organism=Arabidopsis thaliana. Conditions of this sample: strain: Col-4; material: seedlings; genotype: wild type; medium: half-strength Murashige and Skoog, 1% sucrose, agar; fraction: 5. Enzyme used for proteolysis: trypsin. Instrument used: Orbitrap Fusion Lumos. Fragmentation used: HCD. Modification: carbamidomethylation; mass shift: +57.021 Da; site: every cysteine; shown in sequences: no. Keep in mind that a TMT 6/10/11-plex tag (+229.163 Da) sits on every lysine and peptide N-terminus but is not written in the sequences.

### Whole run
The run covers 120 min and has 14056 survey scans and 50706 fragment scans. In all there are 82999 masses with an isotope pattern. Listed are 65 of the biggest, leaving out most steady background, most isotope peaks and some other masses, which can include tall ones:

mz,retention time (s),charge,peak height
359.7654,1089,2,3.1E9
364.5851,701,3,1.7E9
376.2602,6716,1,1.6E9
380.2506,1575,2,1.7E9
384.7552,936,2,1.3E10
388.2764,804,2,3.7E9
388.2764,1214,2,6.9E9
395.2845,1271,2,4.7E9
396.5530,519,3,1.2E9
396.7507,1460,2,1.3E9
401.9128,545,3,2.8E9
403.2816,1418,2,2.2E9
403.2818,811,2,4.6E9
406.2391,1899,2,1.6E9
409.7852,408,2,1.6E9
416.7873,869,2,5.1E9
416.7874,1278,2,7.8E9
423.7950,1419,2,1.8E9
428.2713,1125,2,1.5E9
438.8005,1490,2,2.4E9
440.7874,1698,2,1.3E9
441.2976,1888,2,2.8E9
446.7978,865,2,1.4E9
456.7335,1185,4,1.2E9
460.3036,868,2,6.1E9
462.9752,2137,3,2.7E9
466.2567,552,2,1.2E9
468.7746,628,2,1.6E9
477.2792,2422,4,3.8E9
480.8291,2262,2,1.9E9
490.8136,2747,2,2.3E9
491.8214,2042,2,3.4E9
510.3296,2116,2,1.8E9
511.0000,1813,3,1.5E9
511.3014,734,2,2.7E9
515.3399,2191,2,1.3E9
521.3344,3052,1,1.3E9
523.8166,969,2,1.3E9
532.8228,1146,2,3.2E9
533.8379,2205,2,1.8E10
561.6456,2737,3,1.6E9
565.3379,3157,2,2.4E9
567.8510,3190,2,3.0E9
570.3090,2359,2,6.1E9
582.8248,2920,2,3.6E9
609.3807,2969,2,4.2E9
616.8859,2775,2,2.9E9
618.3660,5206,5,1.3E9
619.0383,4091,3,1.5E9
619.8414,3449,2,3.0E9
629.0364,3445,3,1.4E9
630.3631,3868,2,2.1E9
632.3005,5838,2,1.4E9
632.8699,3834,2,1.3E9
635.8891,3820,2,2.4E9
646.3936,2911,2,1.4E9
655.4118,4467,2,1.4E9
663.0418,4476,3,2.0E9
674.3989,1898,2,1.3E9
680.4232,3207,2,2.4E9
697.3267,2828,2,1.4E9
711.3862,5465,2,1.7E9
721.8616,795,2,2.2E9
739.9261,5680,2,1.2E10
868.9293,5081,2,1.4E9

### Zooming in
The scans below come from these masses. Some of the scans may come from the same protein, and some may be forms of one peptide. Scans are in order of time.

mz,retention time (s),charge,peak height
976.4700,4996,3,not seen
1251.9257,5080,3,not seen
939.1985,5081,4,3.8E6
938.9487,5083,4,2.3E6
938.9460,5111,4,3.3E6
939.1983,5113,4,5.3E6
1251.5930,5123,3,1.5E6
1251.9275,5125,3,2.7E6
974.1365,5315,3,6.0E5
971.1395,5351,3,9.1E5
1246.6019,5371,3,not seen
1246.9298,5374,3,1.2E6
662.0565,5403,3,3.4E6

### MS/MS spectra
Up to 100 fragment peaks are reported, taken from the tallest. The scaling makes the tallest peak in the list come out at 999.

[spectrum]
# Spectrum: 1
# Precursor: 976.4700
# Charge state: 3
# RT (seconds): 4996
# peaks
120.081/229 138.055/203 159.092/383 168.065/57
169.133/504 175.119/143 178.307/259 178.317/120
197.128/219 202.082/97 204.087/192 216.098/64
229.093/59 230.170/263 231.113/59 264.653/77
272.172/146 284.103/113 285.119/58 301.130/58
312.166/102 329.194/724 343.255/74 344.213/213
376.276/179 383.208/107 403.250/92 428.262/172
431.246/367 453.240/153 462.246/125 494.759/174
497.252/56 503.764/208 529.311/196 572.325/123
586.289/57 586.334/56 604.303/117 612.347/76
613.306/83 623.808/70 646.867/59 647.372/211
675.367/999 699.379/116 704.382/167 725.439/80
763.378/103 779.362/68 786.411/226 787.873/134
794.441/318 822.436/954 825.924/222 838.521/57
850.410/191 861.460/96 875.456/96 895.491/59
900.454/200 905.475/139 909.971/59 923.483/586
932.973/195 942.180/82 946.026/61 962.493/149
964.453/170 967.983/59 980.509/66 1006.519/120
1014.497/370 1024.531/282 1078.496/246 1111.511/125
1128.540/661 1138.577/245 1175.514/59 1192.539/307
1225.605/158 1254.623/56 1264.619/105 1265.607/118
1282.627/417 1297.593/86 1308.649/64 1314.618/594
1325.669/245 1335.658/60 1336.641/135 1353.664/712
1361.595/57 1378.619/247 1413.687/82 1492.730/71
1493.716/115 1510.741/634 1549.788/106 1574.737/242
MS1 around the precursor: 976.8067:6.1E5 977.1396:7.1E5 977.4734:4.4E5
Annotation: 175.119 is y(1) +R, 272.172 is y(2) +P, 329.194 is y(3) +G, 428.262 is y(4) +V, 529.311 is y(5) +T, 763.378 is y(7) +SM(ox), 850.410 is y(8) +S, 964.453 is y(9) +N, 1078.496 is y(10) +N, 1192.539 is y(11) +N, 1378.619 is y(12) +W, 1574.737 is y(14) +PV, 787.873 is y(14)^2, 344.213 is b(1) +N, 431.246 is b(2) +S, 675.367 is b(4) +PF, 822.436 is b(5) +F, 923.483 is b(6) +T, 1024.531 is b(7) +T, 1138.577 is b(8) +N, 1225.605 is b(9) +S, 1282.627 is b(10) +G, 1353.664 is b(11) +A, 1549.788 is b(13) +PV, 312.166 is y(3)-NH3, 612.347 is y(6)-CH4SO, 699.379 is y(7)-CH4SO, 786.411 is y(8)-CH4SO, 900.454 is y(9)-CH4SO, 1014.497 is y(10)-CH4SO, 1128.540 is y(11)-CH4SO, 1175.514 is y(11)-NH3, 1314.618 is y(12)-CH4SO, 1361.595 is y(12)-NH3, 1413.687 is y(13)-CH4SO, 1510.741 is y(14)-CH4SO, 779.362 is y(14)-NH3^2, 905.475 is b(6)-H2O, 1006.519 is b(7)-H2O, 1264.619 is b(10)-H2O, 1265.607 is b(10)-NH3, 1335.658 is b(11)-H2O, 1336.641 is b(11)-NH3, 403.250 is a(2), 647.372 is a(4), 794.441 is a(5), 895.491 is a(6), 1325.669 is a(11), 169.133 is int PV-CO, 197.128 is int PV, 202.082 is int NS, 216.098 is int TN, 229.093 is int NN, 301.130 is int WN, 383.208 is int PVW, 497.252 is int PVWN, 120.081 is immonium F, 159.092 is immonium W, 230.170 is whole tag
Top candidate: NSPFFTTNSGAPVWNNNSSM(ox)TVGPR (almost certain)
From: Catalase-2 (CAT2, P25819)

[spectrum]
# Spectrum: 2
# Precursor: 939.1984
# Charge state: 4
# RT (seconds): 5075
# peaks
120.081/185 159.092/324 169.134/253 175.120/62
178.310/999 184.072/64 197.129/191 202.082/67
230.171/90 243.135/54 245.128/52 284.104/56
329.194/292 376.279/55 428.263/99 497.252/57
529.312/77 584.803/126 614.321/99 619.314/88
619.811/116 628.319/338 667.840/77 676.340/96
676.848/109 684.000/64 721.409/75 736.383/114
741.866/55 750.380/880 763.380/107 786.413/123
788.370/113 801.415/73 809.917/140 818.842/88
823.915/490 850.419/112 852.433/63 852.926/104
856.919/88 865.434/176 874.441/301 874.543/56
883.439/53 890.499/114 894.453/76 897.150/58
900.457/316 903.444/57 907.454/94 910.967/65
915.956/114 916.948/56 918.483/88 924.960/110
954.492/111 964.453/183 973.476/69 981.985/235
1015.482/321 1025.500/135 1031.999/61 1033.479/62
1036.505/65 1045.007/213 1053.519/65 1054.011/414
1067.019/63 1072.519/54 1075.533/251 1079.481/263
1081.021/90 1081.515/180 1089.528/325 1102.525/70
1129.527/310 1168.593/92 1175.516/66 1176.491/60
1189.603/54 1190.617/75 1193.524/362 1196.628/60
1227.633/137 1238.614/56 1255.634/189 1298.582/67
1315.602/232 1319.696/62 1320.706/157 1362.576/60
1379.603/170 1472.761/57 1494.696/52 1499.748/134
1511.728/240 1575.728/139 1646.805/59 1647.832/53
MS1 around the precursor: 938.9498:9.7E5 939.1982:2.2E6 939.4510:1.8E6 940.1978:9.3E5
Annotation: 175.120 is y(1) +R, 329.194 is y(3) +GP, 428.263 is y(4) +V, 529.312 is y(5) +T, 763.380 is y(7) +SM(ox), 850.419 is y(8) +S, 964.453 is y(9) +N, 1079.481 is y(10) +N(deam), 1193.524 is y(11) +N, 1379.603 is y(12) +W, 1575.728 is y(14) +PV, 788.370 is y(14)^2, 1168.593 is b(8), 584.803 is b(8)^2, 1255.634 is b(9) +S, 628.319 is b(9)^2, 676.848 is b(10)^2 +P, 1499.748 is b(11) +F, 750.380 is b(11)^2, 823.915 is b(12)^2 +F, 874.441 is b(13)^2 +T, 924.960 is b(14)^2 +T, 981.985 is b(15)^2 +N, 1025.500 is b(16)^2 +S, 1054.011 is b(17)^2 +G, 1089.528 is b(18)^2 +A, 786.413 is y(8)-CH4SO, 900.457 is y(9)-CH4SO, 1015.482 is y(10)-CH4SO, 1129.527 is y(11)-CH4SO, 1175.516 is y(11)-H2O, 1176.491 is y(11)-NH3, 1315.602 is y(12)-CH4SO, 1362.576 is y(12)-NH3, 1511.728 is y(14)-CH4SO, 1238.614 is b(9)-NH3, 619.314 is b(9)-H2O^2, 619.811 is b(9)-NH3^2, 667.840 is b(10)-H2O^2, 741.866 is b(11)-NH3^2, 865.434 is b(13)-H2O^2, 915.956 is b(14)-H2O^2, 973.476 is b(15)-NH3^2, 1045.007 is b(17)-H2O^2, 1081.021 is b(18)-NH3^2, 1227.633 is a(9), 169.134 is int PV-CO, 184.072 is int NS-H2O, 197.129 is int PV, 202.082 is int NS, 245.128 is int PF, 497.252 is int PVWN, 120.081 is immonium F, 159.092 is immonium W, 230.171 is whole tag, 1081.515 is b(18)-NH3^2 iso1
Top candidate: YRPASSYNSPFFTTNSGAPVWNN(deam)NSSM(ox)TVGPR picked at isotope +1 (highly likely)
From: Catalase-2 (CAT2, P25819)

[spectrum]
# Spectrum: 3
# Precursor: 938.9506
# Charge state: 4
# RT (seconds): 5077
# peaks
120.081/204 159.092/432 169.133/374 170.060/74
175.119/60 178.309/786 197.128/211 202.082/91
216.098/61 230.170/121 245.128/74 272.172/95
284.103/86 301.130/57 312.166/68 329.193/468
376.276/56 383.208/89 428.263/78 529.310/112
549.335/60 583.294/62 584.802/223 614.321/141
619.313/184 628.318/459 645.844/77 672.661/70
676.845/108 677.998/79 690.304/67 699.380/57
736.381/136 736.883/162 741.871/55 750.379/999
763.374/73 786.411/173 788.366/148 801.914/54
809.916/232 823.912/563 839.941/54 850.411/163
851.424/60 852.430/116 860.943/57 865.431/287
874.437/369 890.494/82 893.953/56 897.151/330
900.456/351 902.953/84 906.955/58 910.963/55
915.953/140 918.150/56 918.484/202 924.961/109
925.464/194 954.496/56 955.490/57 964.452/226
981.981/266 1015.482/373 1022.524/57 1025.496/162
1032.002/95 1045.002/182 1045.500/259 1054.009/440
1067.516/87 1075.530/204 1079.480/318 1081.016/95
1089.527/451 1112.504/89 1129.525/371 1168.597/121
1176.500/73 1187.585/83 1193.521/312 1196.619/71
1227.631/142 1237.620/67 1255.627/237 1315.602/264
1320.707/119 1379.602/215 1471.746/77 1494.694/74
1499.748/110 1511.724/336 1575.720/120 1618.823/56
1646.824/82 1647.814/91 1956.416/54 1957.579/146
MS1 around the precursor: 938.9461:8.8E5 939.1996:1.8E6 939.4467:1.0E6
Against scan 1, this peptide measures about 825.39 Da heavier. Shared peaks include scan 1's y(1), y(2), y(3), y(4), y(5), y(7), y(8) and y(9).
Annotation: 175.119 is y(1) +R, 272.172 is y(2) +P, 329.193 is y(3) +G, 428.263 is y(4) +V, 529.310 is y(5) +T, 763.374 is y(7) +SM(ox), 850.411 is y(8) +S, 964.452 is y(9) +N, 1079.480 is y(10) +N(deam), 1193.521 is y(11) +N, 1379.602 is y(12) +W, 690.304 is y(12)^2, 1575.720 is y(14) +PV, 788.366 is y(14)^2, 549.335 is b(2) +YR, 1168.597 is b(8), 584.802 is b(8)^2, 1255.627 is b(9) +S, 628.318 is b(9)^2, 676.845 is b(10)^2 +P, 1499.748 is b(11) +F, 750.379 is b(11)^2, 1646.824 is b(12) +F, 823.912 is b(12)^2, 874.437 is b(13)^2 +T, 924.961 is b(14)^2 +T, 981.981 is b(15)^2 +N, 1025.496 is b(16)^2 +S, 1054.009 is b(17)^2 +G, 1089.527 is b(18)^2 +A, 1187.585 is b(20)^2 +PV, 312.166 is y(3)-NH3, 699.380 is y(7)-CH4SO, 786.411 is y(8)-CH4SO, 900.456 is y(9)-CH4SO, 1015.482 is y(10)-CH4SO, 1129.525 is y(11)-CH4SO, 1176.500 is y(11)-NH3, 1315.602 is y(12)-CH4SO, 1511.724 is y(14)-CH4SO, 1237.620 is b(9)-H2O, 619.313 is b(9)-H2O^2, 741.871 is b(11)-NH3^2, 865.431 is b(13)-H2O^2, 915.953 is b(14)-H2O^2, 1045.002 is b(17)-H2O^2, 1045.500 is b(17)-NH3^2, 1081.016 is b(18)-NH3^2, 1227.631 is a(9), 1471.746 is a(11), 1618.823 is a(12), 169.133 is int PV-CO, 197.128 is int PV, 202.082 is int NS, 216.098 is int TN, 245.128 is int PF, 301.130 is int WN, 383.208 is int PVW, 120.081 is immonium F, 159.092 is immonium W, 230.170 is whole tag, 925.464 is b(14)^2 iso1, 1647.814 is b(12) iso1
Top candidate: YRPASSYNSPFFTTNSGAPVWNN(deam)NSSM(ox)TVGPR (highly likely) or YRPASSYNSPFFTTNSGAPVWNNN(deam)SSM(ox)TVGPR (less likely)
Same sequence; the site is what is uncertain.
From: Catalase-2 (CAT2, P25819)

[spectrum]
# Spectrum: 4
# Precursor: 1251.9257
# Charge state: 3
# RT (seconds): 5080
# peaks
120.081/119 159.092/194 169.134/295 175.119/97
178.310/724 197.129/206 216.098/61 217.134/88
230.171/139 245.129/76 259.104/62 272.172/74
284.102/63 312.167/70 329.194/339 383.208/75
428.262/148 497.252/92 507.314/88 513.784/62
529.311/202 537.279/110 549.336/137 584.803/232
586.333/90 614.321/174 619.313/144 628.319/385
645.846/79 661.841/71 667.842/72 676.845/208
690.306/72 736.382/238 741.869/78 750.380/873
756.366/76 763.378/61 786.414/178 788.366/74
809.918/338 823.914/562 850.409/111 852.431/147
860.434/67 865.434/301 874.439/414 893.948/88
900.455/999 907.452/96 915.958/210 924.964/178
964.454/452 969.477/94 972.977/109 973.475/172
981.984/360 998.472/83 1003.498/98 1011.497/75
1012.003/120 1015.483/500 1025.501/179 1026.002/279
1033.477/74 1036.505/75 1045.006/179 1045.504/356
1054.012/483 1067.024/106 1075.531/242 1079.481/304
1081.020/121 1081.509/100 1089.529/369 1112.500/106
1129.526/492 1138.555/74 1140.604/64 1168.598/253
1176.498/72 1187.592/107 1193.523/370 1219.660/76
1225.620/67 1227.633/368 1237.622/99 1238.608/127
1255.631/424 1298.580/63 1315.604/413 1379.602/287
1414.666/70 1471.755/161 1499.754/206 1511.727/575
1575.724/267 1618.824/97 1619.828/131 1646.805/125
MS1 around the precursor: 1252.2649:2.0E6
Annotation: 175.119 is y(1) +R, 272.172 is y(2) +P, 329.194 is y(3) +G, 428.262 is y(4) +V, 529.311 is y(5) +T, 763.378 is y(7) +SM(ox), 850.409 is y(8) +S, 964.454 is y(9) +N, 1079.481 is y(10) +N(deam), 1193.523 is y(11) +N, 1379.602 is y(12) +W, 690.306 is y(12)^2, 1575.724 is y(14) +PV, 788.366 is y(14)^2, 549.336 is b(2) +YR, 1168.598 is b(8), 584.803 is b(8)^2, 1255.631 is b(9) +S, 628.319 is b(9)^2, 676.845 is b(10)^2 +P, 1499.754 is b(11) +F, 750.380 is b(11)^2, 823.914 is b(12)^2 +F, 874.439 is b(13)^2 +T, 924.964 is b(14)^2 +T, 981.984 is b(15)^2 +N, 1025.501 is b(16)^2 +S, 1054.012 is b(17)^2 +G, 1089.529 is b(18)^2 +A, 1187.592 is b(20)^2 +PV, 312.167 is y(3)-NH3, 786.414 is y(8)-CH4SO, 900.455 is y(9)-CH4SO, 1015.483 is y(10)-CH4SO, 1129.526 is y(11)-CH4SO, 1176.498 is y(11)-NH3, 1315.604 is y(12)-CH4SO, 1414.666 is y(13)-CH4SO, 1511.727 is y(14)-CH4SO, 756.366 is y(14)-CH4SO^2, 1237.622 is b(9)-H2O, 1238.608 is b(9)-NH3, 619.313 is b(9)-H2O^2, 667.842 is b(10)-H2O^2, 741.869 is b(11)-NH3^2, 865.434 is b(13)-H2O^2, 915.958 is b(14)-H2O^2, 972.977 is b(15)-H2O^2, 973.475 is b(15)-NH3^2, 1045.006 is b(17)-H2O^2, 1045.504 is b(17)-NH3^2, 1081.020 is b(18)-NH3^2, 1140.604 is a(8), 1227.633 is a(9), 1471.755 is a(11), 169.134 is int PV-CO, 197.129 is int PV, 216.098 is int TN, 217.134 is int PF-CO, 245.129 is int PF, 259.104 is int NSG, 383.208 is int PVW, 497.252 is int PVWN, 120.081 is immonium F, 159.092 is immonium W, 230.171 is whole tag, 1026.002 is b(16)^2 iso1
Top candidate: YRPASSYNSPFFTTNSGAPVWNN(deam)NSSM(ox)TVGPR picked at isotope +1 (highly likely)
From: Catalase-2 (CAT2, P25819)

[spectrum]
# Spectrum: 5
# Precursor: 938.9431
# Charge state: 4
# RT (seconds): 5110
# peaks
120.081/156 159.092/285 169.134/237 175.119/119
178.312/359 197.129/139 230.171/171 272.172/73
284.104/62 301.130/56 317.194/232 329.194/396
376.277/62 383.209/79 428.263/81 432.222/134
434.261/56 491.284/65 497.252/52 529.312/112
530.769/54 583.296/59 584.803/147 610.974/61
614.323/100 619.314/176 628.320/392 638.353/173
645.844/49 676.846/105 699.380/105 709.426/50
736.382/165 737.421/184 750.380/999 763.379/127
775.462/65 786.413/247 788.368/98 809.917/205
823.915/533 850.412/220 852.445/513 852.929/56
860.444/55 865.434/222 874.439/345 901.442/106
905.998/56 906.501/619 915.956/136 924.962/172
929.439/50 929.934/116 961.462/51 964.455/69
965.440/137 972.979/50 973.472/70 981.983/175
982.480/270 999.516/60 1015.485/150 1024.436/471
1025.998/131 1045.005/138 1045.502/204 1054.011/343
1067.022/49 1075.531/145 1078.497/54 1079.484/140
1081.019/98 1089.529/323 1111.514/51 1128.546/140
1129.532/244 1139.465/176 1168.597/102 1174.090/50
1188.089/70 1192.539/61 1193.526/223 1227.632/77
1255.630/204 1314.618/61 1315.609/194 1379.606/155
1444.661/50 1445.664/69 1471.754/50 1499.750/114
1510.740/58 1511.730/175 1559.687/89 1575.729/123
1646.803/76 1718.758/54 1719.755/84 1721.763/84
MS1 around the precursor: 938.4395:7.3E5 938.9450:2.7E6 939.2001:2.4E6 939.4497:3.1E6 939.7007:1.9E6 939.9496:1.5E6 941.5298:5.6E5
Annotation: 175.119 is y(1) +R, 272.172 is y(2) +P, 329.194 is y(3) +G, 428.263 is y(4) +V, 529.312 is y(5) +T, 763.379 is y(7) +SM(ox), 850.412 is y(8) +S, 965.440 is y(9) +N(deam), 1079.484 is y(10) +N, 1193.526 is y(11) +N, 1379.606 is y(12) +W, 1575.729 is y(14) +PV, 788.368 is y(14)^2, 1168.597 is b(8), 584.803 is b(8)^2, 1255.630 is b(9) +S, 628.320 is b(9)^2, 676.846 is b(10)^2 +P, 1499.750 is b(11) +F, 750.380 is b(11)^2, 823.915 is b(12)^2 +F, 874.439 is b(13)^2 +T, 924.962 is b(14)^2 +T, 981.983 is b(15)^2 +N, 1054.011 is b(17)^2 +SG, 1089.529 is b(18)^2 +A, 699.380 is y(7)-CH4SO, 786.413 is y(8)-CH4SO, 901.442 is y(9)-CH4SO, 1015.485 is y(10)-CH4SO, 1129.532 is y(11)-CH4SO, 1315.609 is y(12)-CH4SO, 1511.730 is y(14)-CH4SO, 1192.539 is y(22)-NH3^2, 619.314 is b(9)-H2O^2, 865.434 is b(13)-H2O^2, 915.956 is b(14)-H2O^2, 972.979 is b(15)-H2O^2, 973.472 is b(15)-NH3^2, 1045.005 is b(17)-H2O^2, 1045.502 is b(17)-NH3^2, 1081.019 is b(18)-NH3^2, 1227.632 is a(9), 1471.754 is a(11), 169.134 is int PV-CO, 197.129 is int PV, 301.130 is int WN, 383.209 is int PVW, 497.252 is int PVWN, 120.081 is immonium F, 159.092 is immonium W, 230.171 is whole tag, 982.480 is b(15)^2 iso1
Top candidate: YRPASSYNSPFFTTNSGAPVWNNN(deam)SSM(ox)TVGPR (about even) or YRPASSYNSPFFTTNSGAPVWNN(deam)NSSM(ox)TVGPR (less likely) or YRPASSYNSPFFTTNSGAPVWN(deam)NNSSM(ox)TVGPR (less likely)
Same sequence; the site is what is uncertain.
From: Catalase-2 (CAT2, P25819)

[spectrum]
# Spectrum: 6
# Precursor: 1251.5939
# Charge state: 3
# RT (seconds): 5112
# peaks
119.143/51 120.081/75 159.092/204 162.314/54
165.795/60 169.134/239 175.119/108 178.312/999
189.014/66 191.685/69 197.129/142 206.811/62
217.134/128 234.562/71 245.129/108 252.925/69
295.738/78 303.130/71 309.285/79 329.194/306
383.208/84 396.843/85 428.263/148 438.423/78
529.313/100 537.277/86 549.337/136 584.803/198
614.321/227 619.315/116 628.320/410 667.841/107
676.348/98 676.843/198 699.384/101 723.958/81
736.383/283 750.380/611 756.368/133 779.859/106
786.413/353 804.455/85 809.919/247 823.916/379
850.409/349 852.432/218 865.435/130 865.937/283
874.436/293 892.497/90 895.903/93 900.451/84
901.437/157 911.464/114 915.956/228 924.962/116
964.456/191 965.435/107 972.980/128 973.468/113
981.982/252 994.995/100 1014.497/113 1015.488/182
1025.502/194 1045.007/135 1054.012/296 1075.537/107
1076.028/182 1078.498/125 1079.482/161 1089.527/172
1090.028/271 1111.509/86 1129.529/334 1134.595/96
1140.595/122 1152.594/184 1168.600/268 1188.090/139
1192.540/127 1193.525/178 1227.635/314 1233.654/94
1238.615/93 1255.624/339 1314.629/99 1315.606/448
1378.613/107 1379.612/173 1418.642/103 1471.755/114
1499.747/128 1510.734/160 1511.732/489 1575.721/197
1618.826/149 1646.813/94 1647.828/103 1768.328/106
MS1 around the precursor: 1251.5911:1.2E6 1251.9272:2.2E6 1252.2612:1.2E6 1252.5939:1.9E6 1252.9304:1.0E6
Annotation: 175.119 is y(1) +R, 329.194 is y(3) +GP, 428.263 is y(4) +V, 529.313 is y(5) +T, 676.348 is y(6) +M(ox), 850.409 is y(8) +SS, 964.456 is y(9) +N, 1079.482 is y(10) +N(deam), 1193.525 is y(11) +N, 1379.612 is y(12) +W, 1575.721 is y(14) +PV, 895.903 is y(17)^2 +SGA, 549.337 is b(2) +YR, 804.455 is b(5) +PAS, 1168.600 is b(8) +SYN, 584.803 is b(8)^2, 1255.624 is b(9) +S, 628.320 is b(9)^2, 676.843 is b(10)^2 +P, 1499.747 is b(11) +F, 750.380 is b(11)^2, 1646.813 is b(12) +F, 823.916 is b(12)^2, 874.436 is b(13)^2 +T, 924.962 is b(14)^2 +T, 981.982 is b(15)^2 +N, 1025.502 is b(16)^2 +S, 1054.012 is b(17)^2 +G, 1089.527 is b(18)^2 +A, 699.384 is y(7)-CH4SO, 786.413 is y(8)-CH4SO, 900.451 is y(9)-CH4SO, 1015.488 is y(10)-CH4SO, 1315.606 is y(12)-CH4SO, 1511.732 is y(14)-CH4SO, 779.859 is y(14)-NH3^2, 1192.540 is y(22)-NH3^2, 1238.615 is b(9)-NH3, 619.315 is b(9)-H2O^2, 667.841 is b(10)-H2O^2, 865.435 is b(13)-H2O^2, 915.956 is b(14)-H2O^2, 972.980 is b(15)-H2O^2, 973.468 is b(15)-NH3^2, 1045.007 is b(17)-H2O^2, 1129.529 is b(19)-NH3^2, 1140.595 is a(8), 1227.635 is a(9), 1471.755 is a(11), 1618.826 is a(12), 169.134 is int PV-CO, 197.129 is int PV, 217.134 is int PF-CO, 245.129 is int PF, 303.130 is int TNS, 383.208 is int PVW, 120.081 is immonium F, 159.092 is immonium W, 1090.028 is b(18)^2 iso1, 1647.828 is b(12) iso1
Top candidate: YRPASSYNSPFFTTNSGAPVWNN(deam)NSSM(ox)TVGPR (less likely) or YRPASSYNSPFFTTNSGAPVWNNN(deam)SSM(ox)TVGPR (less likely) or YRPASSYNSPFFTTNSGAPVWN(deam)NNSSM(ox)TVGPR (less likely)
Same sequence; the site is what is uncertain.
From: Catalase-2 (CAT2, P25819)

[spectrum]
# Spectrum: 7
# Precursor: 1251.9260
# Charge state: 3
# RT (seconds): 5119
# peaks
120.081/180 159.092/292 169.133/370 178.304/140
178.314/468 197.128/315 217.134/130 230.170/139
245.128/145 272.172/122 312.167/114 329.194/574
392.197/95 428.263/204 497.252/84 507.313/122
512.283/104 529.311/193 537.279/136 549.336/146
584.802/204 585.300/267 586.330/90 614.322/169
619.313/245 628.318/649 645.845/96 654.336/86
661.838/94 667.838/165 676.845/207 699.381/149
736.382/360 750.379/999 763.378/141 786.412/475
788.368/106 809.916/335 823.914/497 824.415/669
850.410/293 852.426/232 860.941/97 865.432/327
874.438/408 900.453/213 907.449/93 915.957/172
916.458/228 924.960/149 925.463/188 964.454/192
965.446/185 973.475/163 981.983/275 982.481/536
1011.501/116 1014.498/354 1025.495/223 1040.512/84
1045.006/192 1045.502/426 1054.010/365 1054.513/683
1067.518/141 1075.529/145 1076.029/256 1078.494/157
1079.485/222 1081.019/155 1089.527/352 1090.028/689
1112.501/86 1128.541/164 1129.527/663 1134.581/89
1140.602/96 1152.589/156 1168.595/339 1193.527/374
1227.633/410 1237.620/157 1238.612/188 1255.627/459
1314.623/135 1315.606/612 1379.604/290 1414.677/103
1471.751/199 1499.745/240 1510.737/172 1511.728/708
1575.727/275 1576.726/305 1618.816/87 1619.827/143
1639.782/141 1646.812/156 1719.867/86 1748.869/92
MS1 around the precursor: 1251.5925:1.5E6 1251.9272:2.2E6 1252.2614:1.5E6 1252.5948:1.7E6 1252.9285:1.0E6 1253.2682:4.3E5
Annotation: 272.172 is y(2) +PR, 329.194 is y(3) +G, 428.263 is y(4) +V, 529.311 is y(5) +T, 763.378 is y(7) +SM(ox), 850.410 is y(8) +S, 964.454 is y(9) +N, 1078.494 is y(10) +N, 1193.527 is y(11) +N(deam), 1379.604 is y(12) +W, 1575.727 is y(14) +PV, 788.368 is y(14)^2, 549.336 is b(2) +YR, 1168.595 is b(8), 584.802 is b(8)^2, 1255.627 is b(9) +S, 628.318 is b(9)^2, 676.845 is b(10)^2 +P, 1499.745 is b(11) +F, 750.379 is b(11)^2, 1646.812 is b(12) +F, 823.914 is b(12)^2, 874.438 is b(13)^2 +T, 924.960 is b(14)^2 +T, 981.983 is b(15)^2 +N, 1025.495 is b(16)^2 +S, 1054.010 is b(17)^2 +G, 1089.527 is b(18)^2 +A, 312.167 is y(3)-NH3, 512.283 is y(5)-NH3, 699.381 is y(7)-CH4SO, 786.412 is y(8)-CH4SO, 900.453 is y(9)-CH4SO, 1014.498 is y(10)-CH4SO, 1129.527 is y(11)-CH4SO, 1315.606 is y(12)-CH4SO, 1414.677 is y(13)-CH4SO, 1511.728 is y(14)-CH4SO, 1639.782 is y(16)-CH4SO, 1237.620 is b(9)-H2O, 1238.612 is b(9)-NH3, 619.313 is b(9)-H2O^2, 667.838 is b(10)-H2O^2, 865.432 is b(13)-H2O^2, 915.957 is b(14)-H2O^2, 973.475 is b(15)-NH3^2, 1045.006 is b(17)-H2O^2, 1045.502 is b(17)-NH3^2, 1081.019 is b(18)-NH3^2, 1140.602 is a(8), 1227.633 is a(9), 1471.751 is a(11), 1618.816 is a(12), 169.133 is int PV-CO, 197.128 is int PV, 217.134 is int PF-CO, 245.128 is int PF, 392.197 is int PFF, 120.081 is immonium F, 159.092 is immonium W, 230.170 is whole tag, 585.300 is b(8)^2 iso1, 824.415 is b(12)^2 iso1, 916.458 is b(14)-H2O^2 iso1, 925.463 is b(14)^2 iso1, 982.481 is b(15)^2 iso1, 1054.513 is b(17)^2 iso1, 1090.028 is b(18)^2 iso1, 1576.726 is y(14) iso1, 1619.827 is a(12) iso1
Top candidate: YRPASSYNSPFFTTNSGAPVWN(deam)NNSSM(ox)TVGPR picked at isotope +1 (about even) or YRPASSYNSPFFTTNSGAPVWNN(deam)NSSM(ox)TVGPR picked at isotope +1 (less likely) or YRPASSYNSPFFTTNSGAPVWNNN(deam)SSM(ox)TVGPR picked at isotope +1 (less likely)
From: Catalase-2 (CAT2, P25819)

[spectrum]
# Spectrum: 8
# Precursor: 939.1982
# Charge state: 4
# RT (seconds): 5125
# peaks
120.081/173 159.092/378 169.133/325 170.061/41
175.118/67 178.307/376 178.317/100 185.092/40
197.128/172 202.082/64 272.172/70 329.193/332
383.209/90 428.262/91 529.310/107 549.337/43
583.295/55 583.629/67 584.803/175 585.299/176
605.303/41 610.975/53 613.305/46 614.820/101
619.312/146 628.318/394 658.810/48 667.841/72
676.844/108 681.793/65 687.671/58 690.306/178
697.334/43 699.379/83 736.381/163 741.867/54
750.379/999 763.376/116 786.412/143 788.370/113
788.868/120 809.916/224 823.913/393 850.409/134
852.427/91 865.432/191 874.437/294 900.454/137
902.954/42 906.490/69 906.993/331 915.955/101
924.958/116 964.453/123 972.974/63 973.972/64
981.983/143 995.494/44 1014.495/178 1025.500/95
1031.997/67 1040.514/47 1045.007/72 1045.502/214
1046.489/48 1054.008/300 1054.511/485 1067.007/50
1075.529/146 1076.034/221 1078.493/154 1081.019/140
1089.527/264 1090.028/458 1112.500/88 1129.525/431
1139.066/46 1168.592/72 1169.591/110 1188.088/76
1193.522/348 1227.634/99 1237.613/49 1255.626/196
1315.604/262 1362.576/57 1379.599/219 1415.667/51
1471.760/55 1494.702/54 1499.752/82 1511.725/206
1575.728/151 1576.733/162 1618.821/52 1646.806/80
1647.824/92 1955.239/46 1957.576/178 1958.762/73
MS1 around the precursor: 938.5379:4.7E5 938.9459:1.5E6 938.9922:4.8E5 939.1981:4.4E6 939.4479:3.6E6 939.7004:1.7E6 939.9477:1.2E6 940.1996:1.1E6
Annotation: 175.118 is y(1) +R, 272.172 is y(2) +P, 329.193 is y(3) +G, 428.262 is y(4) +V, 529.310 is y(5) +T, 763.376 is y(7) +SM(ox), 850.409 is y(8) +S, 964.453 is y(9) +N, 1078.493 is y(10) +N, 1193.522 is y(11) +N(deam), 1379.599 is y(12) +W, 690.306 is y(12)^2, 1575.728 is y(14) +PV, 788.370 is y(14)^2, 549.337 is b(2) +YR, 1168.592 is b(8), 584.803 is b(8)^2, 1255.626 is b(9) +S, 628.318 is b(9)^2, 676.844 is b(10)^2 +P, 1499.752 is b(11) +F, 750.379 is b(11)^2, 1646.806 is b(12) +F, 823.913 is b(12)^2, 874.437 is b(13)^2 +T, 924.958 is b(14)^2 +T, 981.983 is b(15)^2 +N, 1025.500 is b(16)^2 +S, 1054.008 is b(17)^2 +G, 1089.527 is b(18)^2 +A, 699.379 is y(7)-CH4SO, 786.412 is y(8)-CH4SO, 900.454 is y(9)-CH4SO, 1014.495 is y(10)-CH4SO, 1129.525 is y(11)-CH4SO, 1315.604 is y(12)-CH4SO, 1362.576 is y(12)-NH3, 681.793 is y(12)-NH3^2, 1511.725 is y(14)-CH4SO, 1237.613 is b(9)-H2O, 619.312 is b(9)-H2O^2, 667.841 is b(10)-H2O^2, 741.867 is b(11)-NH3^2, 865.432 is b(13)-H2O^2, 915.955 is b(14)-H2O^2, 972.974 is b(15)-H2O^2, 1045.007 is b(17)-H2O^2, 1045.502 is b(17)-NH3^2, 1081.019 is b(18)-NH3^2, 1227.634 is a(9), 1471.760 is a(11), 1618.821 is a(12), 169.133 is int PV-CO, 185.092 is int SP, 197.128 is int PV, 202.082 is int NS, 383.209 is int PVW, 120.081 is immonium F, 159.092 is immonium W, 585.299 is b(8)^2 iso1, 788.868 is y(14)^2 iso1, 1054.511 is b(17)^2 iso1, 1090.028 is b(18)^2 iso1, 1169.591 is b(8) iso1, 1576.733 is y(14) iso1
Top candidate: YRPASSYNSPFFTTNSGAPVWN(deam)NNSSM(ox)TVGPR picked at isotope +1 (more likely than not) or YRPASSYNSPFFTTNSGAPVWNN(deam)NSSM(ox)TVGPR picked at isotope +1 (less likely)
From: Catalase-2 (CAT2, P25819)

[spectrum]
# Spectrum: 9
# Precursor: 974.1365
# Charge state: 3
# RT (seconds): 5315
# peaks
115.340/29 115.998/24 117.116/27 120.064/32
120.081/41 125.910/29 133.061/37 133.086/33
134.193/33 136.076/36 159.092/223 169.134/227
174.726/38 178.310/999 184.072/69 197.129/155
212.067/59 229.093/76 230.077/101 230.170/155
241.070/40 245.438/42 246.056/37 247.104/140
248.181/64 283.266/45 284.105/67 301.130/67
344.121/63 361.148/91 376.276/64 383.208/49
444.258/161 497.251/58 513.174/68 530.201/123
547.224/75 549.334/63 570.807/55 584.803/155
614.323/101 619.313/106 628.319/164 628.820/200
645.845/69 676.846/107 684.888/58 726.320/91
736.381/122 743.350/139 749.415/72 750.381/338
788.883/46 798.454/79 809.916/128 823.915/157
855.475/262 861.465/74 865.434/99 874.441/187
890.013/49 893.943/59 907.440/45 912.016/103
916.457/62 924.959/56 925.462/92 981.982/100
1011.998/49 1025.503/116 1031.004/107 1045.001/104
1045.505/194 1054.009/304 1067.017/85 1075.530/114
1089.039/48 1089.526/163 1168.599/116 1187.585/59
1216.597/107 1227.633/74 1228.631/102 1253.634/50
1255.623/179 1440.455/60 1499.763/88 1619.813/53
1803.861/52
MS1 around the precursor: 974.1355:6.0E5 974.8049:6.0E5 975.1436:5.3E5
Compared with scan 3, this peptide measures about 832.39 Da lighter. The peaks in common include scan 3's b(12)^2, b(13)^2, b(14)^2, b(15)^2, b(16)^2, b(17)^2, b(18)^2 and b(20)^2. Shifted by that mass: that scan's y(12) to 547.224 (y(4) here), y(14) to 743.350 (y(6) here).
Annotation: 133.061 is y(1) +N, 247.104 is y(2) +N, 361.148 is y(3) +N, 547.224 is y(4) +W, 743.350 is y(6) +PV, 549.334 is b(2) +YR, 1168.599 is b(8), 584.803 is b(8)^2, 1255.623 is b(9) +S, 628.319 is b(9)^2, 676.846 is b(10)^2 +P, 1499.763 is b(11) +F, 750.381 is b(11)^2, 823.915 is b(12)^2 +F, 874.441 is b(13)^2 +T, 924.959 is b(14)^2 +T, 981.982 is b(15)^2 +N, 1025.503 is b(16)^2 +S, 1054.009 is b(17)^2 +G, 1089.526 is b(18)^2 +A, 1187.585 is b(20)^2 +PV, 229.093 is y(2)-H2O, 230.077 is y(2)-NH3, 344.121 is y(3)-NH3, 530.201 is y(4)-NH3, 726.320 is y(6)-NH3, 619.313 is b(9)-H2O^2, 865.434 is b(13)-H2O^2, 916.457 is b(14)-NH3^2, 1045.001 is b(17)-H2O^2, 1045.505 is b(17)-NH3^2, 1227.633 is a(9), 169.134 is int PV-CO, 197.129 is int PV, 301.130 is int WN, 383.208 is int PVW, 497.251 is int PVWN, 120.081 is immonium F, 136.076 is immonium Y, 159.092 is immonium W, 230.170 is whole tag, 628.820 is b(9)^2 iso1, 925.462 is b(14)^2 iso1, 1228.631 is a(9) iso1
Top candidate: YRPASSYNSPFFTTNSGAPVWNNN (almost certain)
From: Catalase-2 (CAT2, P25819)

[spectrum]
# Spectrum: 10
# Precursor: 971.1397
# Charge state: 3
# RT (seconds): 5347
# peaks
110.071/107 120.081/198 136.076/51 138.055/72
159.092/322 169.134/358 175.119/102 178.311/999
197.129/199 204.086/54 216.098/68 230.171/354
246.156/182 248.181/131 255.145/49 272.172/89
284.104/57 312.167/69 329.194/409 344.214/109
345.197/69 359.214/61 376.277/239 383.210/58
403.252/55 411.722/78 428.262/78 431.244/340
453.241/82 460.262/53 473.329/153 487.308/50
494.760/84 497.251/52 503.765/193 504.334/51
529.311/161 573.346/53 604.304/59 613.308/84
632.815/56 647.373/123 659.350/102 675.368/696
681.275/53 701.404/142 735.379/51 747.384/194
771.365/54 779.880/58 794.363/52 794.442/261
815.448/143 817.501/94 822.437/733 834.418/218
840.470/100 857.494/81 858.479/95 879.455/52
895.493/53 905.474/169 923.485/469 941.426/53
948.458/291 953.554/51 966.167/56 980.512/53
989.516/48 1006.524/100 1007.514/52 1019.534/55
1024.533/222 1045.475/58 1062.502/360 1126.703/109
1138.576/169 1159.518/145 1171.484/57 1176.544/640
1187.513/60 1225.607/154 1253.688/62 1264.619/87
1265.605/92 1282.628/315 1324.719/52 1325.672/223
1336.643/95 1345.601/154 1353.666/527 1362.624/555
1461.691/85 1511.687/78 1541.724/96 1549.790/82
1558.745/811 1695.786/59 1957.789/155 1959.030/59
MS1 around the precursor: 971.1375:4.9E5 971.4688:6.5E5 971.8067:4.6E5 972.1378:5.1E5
Against scan 1, the neutral mass is about 15.99 Da lighter. The peaks in common include scan 1's b(10), b(11), b(13), y(1), y(2), y(3), y(4) and y(5). Moved by the same mass: scan 1's y(7) to 747.384, y(8) to 834.418, y(9) to 948.458, y(10) to 1062.502, y(11) to 1176.544.
Annotation: 175.119 is y(1) +R, 272.172 is y(2) +P, 329.194 is y(3) +G, 428.262 is y(4) +V, 529.311 is y(5) +T, 747.384 is y(7) +SM, 834.418 is y(8) +S, 948.458 is y(9) +N, 1062.502 is y(10) +N, 1176.544 is y(11) +N, 1362.624 is y(12) +W, 1461.691 is y(13) +V, 1558.745 is y(14) +P, 779.880 is y(14)^2, 344.214 is b(1) +N, 431.244 is b(2) +S, 675.368 is b(4) +PF, 822.437 is b(5) +F, 923.485 is b(6) +T, 1024.533 is b(7) +T, 1138.576 is b(8) +N, 1225.607 is b(9) +S, 1282.628 is b(10) +G, 1353.666 is b(11) +A, 1549.790 is b(13) +PV, 255.145 is y(2)-NH3, 312.167 is y(3)-NH3, 1159.518 is y(11)-NH3, 1345.601 is y(12)-NH3, 1541.724 is y(14)-NH3, 771.365 is y(14)-NH3^2, 905.474 is b(6)-H2O, 1006.524 is b(7)-H2O, 1007.514 is b(7)-NH3, 1264.619 is b(10)-H2O, 1265.605 is b(10)-NH3, 1336.643 is b(11)-NH3, 403.252 is a(2), 647.373 is a(4), 794.442 is a(5), 895.493 is a(6), 1325.672 is a(11), 169.134 is int PV-CO, 197.129 is int PV, 216.098 is int TN, 383.210 is int PVW, 497.251 is int PVWN, 120.081 is immonium F, 159.092 is immonium W, 230.171 is whole tag
Top candidate: NSPFFTTNSGAPVWNNNSSMTVGPR (almost certain)
From: Catalase-2 (CAT2, P25819)

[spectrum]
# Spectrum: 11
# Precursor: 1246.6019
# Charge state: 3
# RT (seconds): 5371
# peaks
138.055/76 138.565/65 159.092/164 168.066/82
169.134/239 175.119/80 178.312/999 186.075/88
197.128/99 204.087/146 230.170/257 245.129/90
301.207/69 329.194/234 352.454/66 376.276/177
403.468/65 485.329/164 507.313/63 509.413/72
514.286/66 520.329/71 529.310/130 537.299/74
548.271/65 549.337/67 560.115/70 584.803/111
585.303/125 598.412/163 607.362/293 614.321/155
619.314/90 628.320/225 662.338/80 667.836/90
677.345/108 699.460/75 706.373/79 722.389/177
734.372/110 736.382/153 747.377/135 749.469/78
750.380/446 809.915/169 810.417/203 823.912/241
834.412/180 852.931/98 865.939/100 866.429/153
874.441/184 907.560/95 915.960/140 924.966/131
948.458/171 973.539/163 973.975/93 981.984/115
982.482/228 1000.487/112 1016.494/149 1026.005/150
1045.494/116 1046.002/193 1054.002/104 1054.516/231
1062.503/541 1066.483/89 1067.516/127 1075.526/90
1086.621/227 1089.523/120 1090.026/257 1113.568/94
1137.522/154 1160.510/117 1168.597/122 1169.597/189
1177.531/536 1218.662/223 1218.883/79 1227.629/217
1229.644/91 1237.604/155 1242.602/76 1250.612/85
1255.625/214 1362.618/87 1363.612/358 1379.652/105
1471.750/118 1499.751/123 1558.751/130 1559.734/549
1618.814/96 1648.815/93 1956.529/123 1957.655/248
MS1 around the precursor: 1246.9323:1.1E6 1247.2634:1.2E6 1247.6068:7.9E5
Annotation: 175.119 is y(1) +R, 329.194 is y(3) +GP, 529.310 is y(5) +TV, 747.377 is y(7) +SM, 834.412 is y(8) +S, 948.458 is y(9) +N, 1062.503 is y(10) +N, 1177.531 is y(11) +N(deam), 1363.612 is y(12) +W, 1559.734 is y(14) +PV, 549.337 is b(2) +YR, 1168.597 is b(8), 584.803 is b(8)^2, 1255.625 is b(9) +S, 628.320 is b(9)^2, 1499.751 is b(11) +PF, 750.380 is b(11)^2, 823.912 is b(12)^2 +F, 874.441 is b(13)^2 +T, 924.966 is b(14)^2 +T, 981.984 is b(15)^2 +N, 1054.002 is b(17)^2 +SG, 1089.523 is b(18)^2 +A, 1160.510 is y(11)-NH3, 619.314 is b(9)-H2O^2, 667.836 is b(10)-H2O^2, 915.960 is b(14)-H2O^2, 1016.494 is b(16)-H2O^2, 1045.494 is b(17)-NH3^2, 1227.629 is a(9), 1471.750 is a(11), 169.134 is int PV-CO, 197.128 is int PV, 245.129 is int PF, 159.092 is immonium W, 230.170 is whole tag, 585.303 is b(8)^2 iso1, 982.482 is b(15)^2 iso1, 1046.002 is b(17)-NH3^2 iso1, 1090.026 is b(18)^2 iso1, 1169.597 is b(8) iso1
Top candidate: YRPASSYNSPFFTTNSGAPVWN(deam)NNSSMTVGPR picked at isotope +1 (more likely than not) or YRPASSYNSPFFTTNSGAPVWNN(deam)NSSMTVGPR picked at isotope +1 (less likely)
From: Catalase-2 (CAT2, P25819)

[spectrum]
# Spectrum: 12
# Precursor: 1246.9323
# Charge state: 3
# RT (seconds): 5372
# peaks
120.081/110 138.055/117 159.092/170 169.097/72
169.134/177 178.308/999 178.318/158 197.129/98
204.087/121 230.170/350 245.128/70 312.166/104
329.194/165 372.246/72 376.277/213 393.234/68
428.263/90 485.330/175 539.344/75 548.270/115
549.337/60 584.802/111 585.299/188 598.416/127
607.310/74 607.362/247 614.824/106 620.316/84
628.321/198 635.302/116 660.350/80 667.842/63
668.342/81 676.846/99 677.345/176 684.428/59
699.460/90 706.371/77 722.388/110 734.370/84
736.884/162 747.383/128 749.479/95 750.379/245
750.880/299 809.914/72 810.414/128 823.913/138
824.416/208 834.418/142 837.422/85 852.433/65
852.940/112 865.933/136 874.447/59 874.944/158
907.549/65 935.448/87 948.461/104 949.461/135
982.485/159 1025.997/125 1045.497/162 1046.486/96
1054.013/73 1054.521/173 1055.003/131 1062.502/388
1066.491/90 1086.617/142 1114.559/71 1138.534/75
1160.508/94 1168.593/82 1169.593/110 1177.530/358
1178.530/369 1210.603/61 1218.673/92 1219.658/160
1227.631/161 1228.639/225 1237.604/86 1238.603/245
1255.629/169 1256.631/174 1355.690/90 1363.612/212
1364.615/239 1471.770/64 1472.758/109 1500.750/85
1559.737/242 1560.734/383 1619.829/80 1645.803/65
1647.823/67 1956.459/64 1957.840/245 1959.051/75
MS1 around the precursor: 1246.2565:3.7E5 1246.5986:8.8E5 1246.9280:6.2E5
Annotation: 329.194 is y(3) +GPR, 428.263 is y(4) +V, 660.350 is y(6) +MT, 747.383 is y(7) +S, 834.418 is y(8) +S, 948.461 is y(9) +N, 1062.502 is y(10) +N, 1177.530 is y(11) +N(deam), 1363.612 is y(12) +W, 1559.737 is y(14) +PV, 393.234 is b(1) +Y, 549.337 is b(2) +R, 1168.593 is b(8), 584.802 is b(8)^2, 1255.629 is b(9) +S, 628.321 is b(9)^2, 676.846 is b(10)^2 +P, 750.379 is b(11)^2 +F, 823.913 is b(12)^2 +F, 874.447 is b(13)^2 +T, 1054.013 is b(17)^2, 312.166 is y(3)-NH3, 1160.508 is y(11)-NH3, 1238.603 is b(9)-NH3, 667.842 is b(10)-H2O^2, 865.933 is b(13)-NH3^2, 1045.497 is b(17)-NH3^2, 1227.631 is a(9), 120.081 is immonium F, 159.092 is immonium W, 230.170 is whole tag, 585.299 is b(8)^2 iso1, 668.342 is b(10)-H2O^2 iso1, 677.345 is b(10)^2 iso1, 750.880 is b(11)^2 iso1, 824.416 is b(12)^2 iso1, 874.944 is b(13)^2 iso1, 949.461 is y(9) iso1, 1054.521 is b(17)^2 iso1, 1169.593 is b(8) iso1, 1178.530 is y(11) iso1, 1228.639 is a(9) iso1, 1256.631 is b(9) iso1, 1364.615 is y(12) iso1, 1560.734 is y(14) iso1
Top candidate: YRPASSYNSPFFTTNSGAPVWN(deam)NNSSMTVGPR picked at isotope +2 (highly likely)
From: Catalase-2 (CAT2, P25819)

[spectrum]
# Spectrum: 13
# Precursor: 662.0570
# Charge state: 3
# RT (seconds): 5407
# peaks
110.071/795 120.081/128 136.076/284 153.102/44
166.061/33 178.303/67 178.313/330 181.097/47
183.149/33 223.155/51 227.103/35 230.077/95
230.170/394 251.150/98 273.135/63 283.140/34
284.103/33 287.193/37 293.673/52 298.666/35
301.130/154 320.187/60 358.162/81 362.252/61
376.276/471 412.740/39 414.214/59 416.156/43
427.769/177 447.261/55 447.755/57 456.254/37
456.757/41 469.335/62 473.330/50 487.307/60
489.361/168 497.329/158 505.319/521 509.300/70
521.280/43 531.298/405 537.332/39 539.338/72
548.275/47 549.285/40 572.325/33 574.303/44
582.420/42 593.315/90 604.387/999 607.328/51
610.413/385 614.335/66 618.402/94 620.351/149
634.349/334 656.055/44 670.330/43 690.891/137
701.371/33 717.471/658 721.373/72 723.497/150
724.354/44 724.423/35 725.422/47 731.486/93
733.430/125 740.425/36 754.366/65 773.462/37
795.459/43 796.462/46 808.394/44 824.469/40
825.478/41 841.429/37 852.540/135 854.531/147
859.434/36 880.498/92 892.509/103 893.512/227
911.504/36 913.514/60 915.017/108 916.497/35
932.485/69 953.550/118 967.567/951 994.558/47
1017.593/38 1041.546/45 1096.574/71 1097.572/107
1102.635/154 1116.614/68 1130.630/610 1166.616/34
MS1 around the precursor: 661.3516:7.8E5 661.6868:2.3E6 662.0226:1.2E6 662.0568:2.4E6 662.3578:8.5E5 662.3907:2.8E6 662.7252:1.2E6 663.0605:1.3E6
Annotation: 376.276 is y(1) +K, 505.319 is y(2) +E, 604.387 is y(3) +V, 717.471 is y(4) +L, 854.531 is y(5) +H, 427.769 is y(5)^2, 1017.593 is y(6) +Y, 509.300 is y(6)^2, 287.193 is b(1) +G, 497.329 is b(3) +PI, 610.413 is b(4) +L, 723.497 is b(5) +L, 852.540 is b(6) +E, 967.567 is b(7) +D, 1130.630 is b(8) +Y, 634.349 is b(9)^2 +H, 690.891 is b(10)^2 +L, 740.425 is b(11)^2 +V, 487.307 is y(2)-H2O, 469.335 is a(3), 582.420 is a(4), 1102.635 is a(8), 656.055 is precursor-H2O^3, 223.155 is int HL-CO, 251.150 is int HL, 273.135 is int YH-CO, 301.130 is int YH, 358.162 is int LED, 414.214 is int YHL, 416.156 is int DYH, 110.071 is immonium H, 136.076 is immonium Y, 230.170 is whole tag
Top candidate: GPILLEDYHLVEK (almost certain)
From: Catalase-2 (CAT2, P25819)

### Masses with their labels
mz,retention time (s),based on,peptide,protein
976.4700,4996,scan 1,NSPFFTTNSGAPVWNNNSSM(ox)TVGPR,CAT2
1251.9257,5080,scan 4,YRPASSYNSPFFTTNSGAPVWNN(deam)NSSM(ox)TVGPR picked at isotope +1,CAT2
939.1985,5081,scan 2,YRPASSYNSPFFTTNSGAPVWNN(deam)NSSM(ox)TVGPR picked at isotope +1,CAT2
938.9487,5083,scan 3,YRPASSYNSPFFTTNSGAPVWNN(deam)NSSM(ox)TVGPR (site uncertain),CAT2
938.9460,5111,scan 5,YRPASSYNSPFFTTNSGAPVWNNN(deam)SSM(ox)TVGPR (site uncertain),CAT2
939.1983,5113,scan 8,YRPASSYNSPFFTTNSGAPVWN(deam)NNSSM(ox)TVGPR picked at isotope +1 (uncertain),CAT2
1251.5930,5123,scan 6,YRPASSYNSPFFTTNSGAPVWNN(deam)NSSM(ox)TVGPR (site uncertain),CAT2
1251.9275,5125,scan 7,YRPASSYNSPFFTTNSGAPVWN(deam)NNSSM(ox)TVGPR picked at isotope +1 (uncertain),CAT2
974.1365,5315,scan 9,YRPASSYNSPFFTTNSGAPVWNNN,CAT2
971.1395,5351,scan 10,NSPFFTTNSGAPVWNNNSSMTVGPR,CAT2
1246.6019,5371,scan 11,YRPASSYNSPFFTTNSGAPVWN(deam)NNSSMTVGPR picked at isotope +1 (uncertain),CAT2
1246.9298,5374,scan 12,YRPASSYNSPFFTTNSGAPVWN(deam)NNSSMTVGPR picked at isotope +2,CAT2
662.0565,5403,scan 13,GPILLEDYHLVEK,CAT2

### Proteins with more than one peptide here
- Scans 1, 2, 3, 4, 5, 6, 7, 8, 9, 10, 11, 12 and 13: 4 peptides of Catalase-2 (CAT2, P25819). These scans cover residues 6-50 of its 492 residues.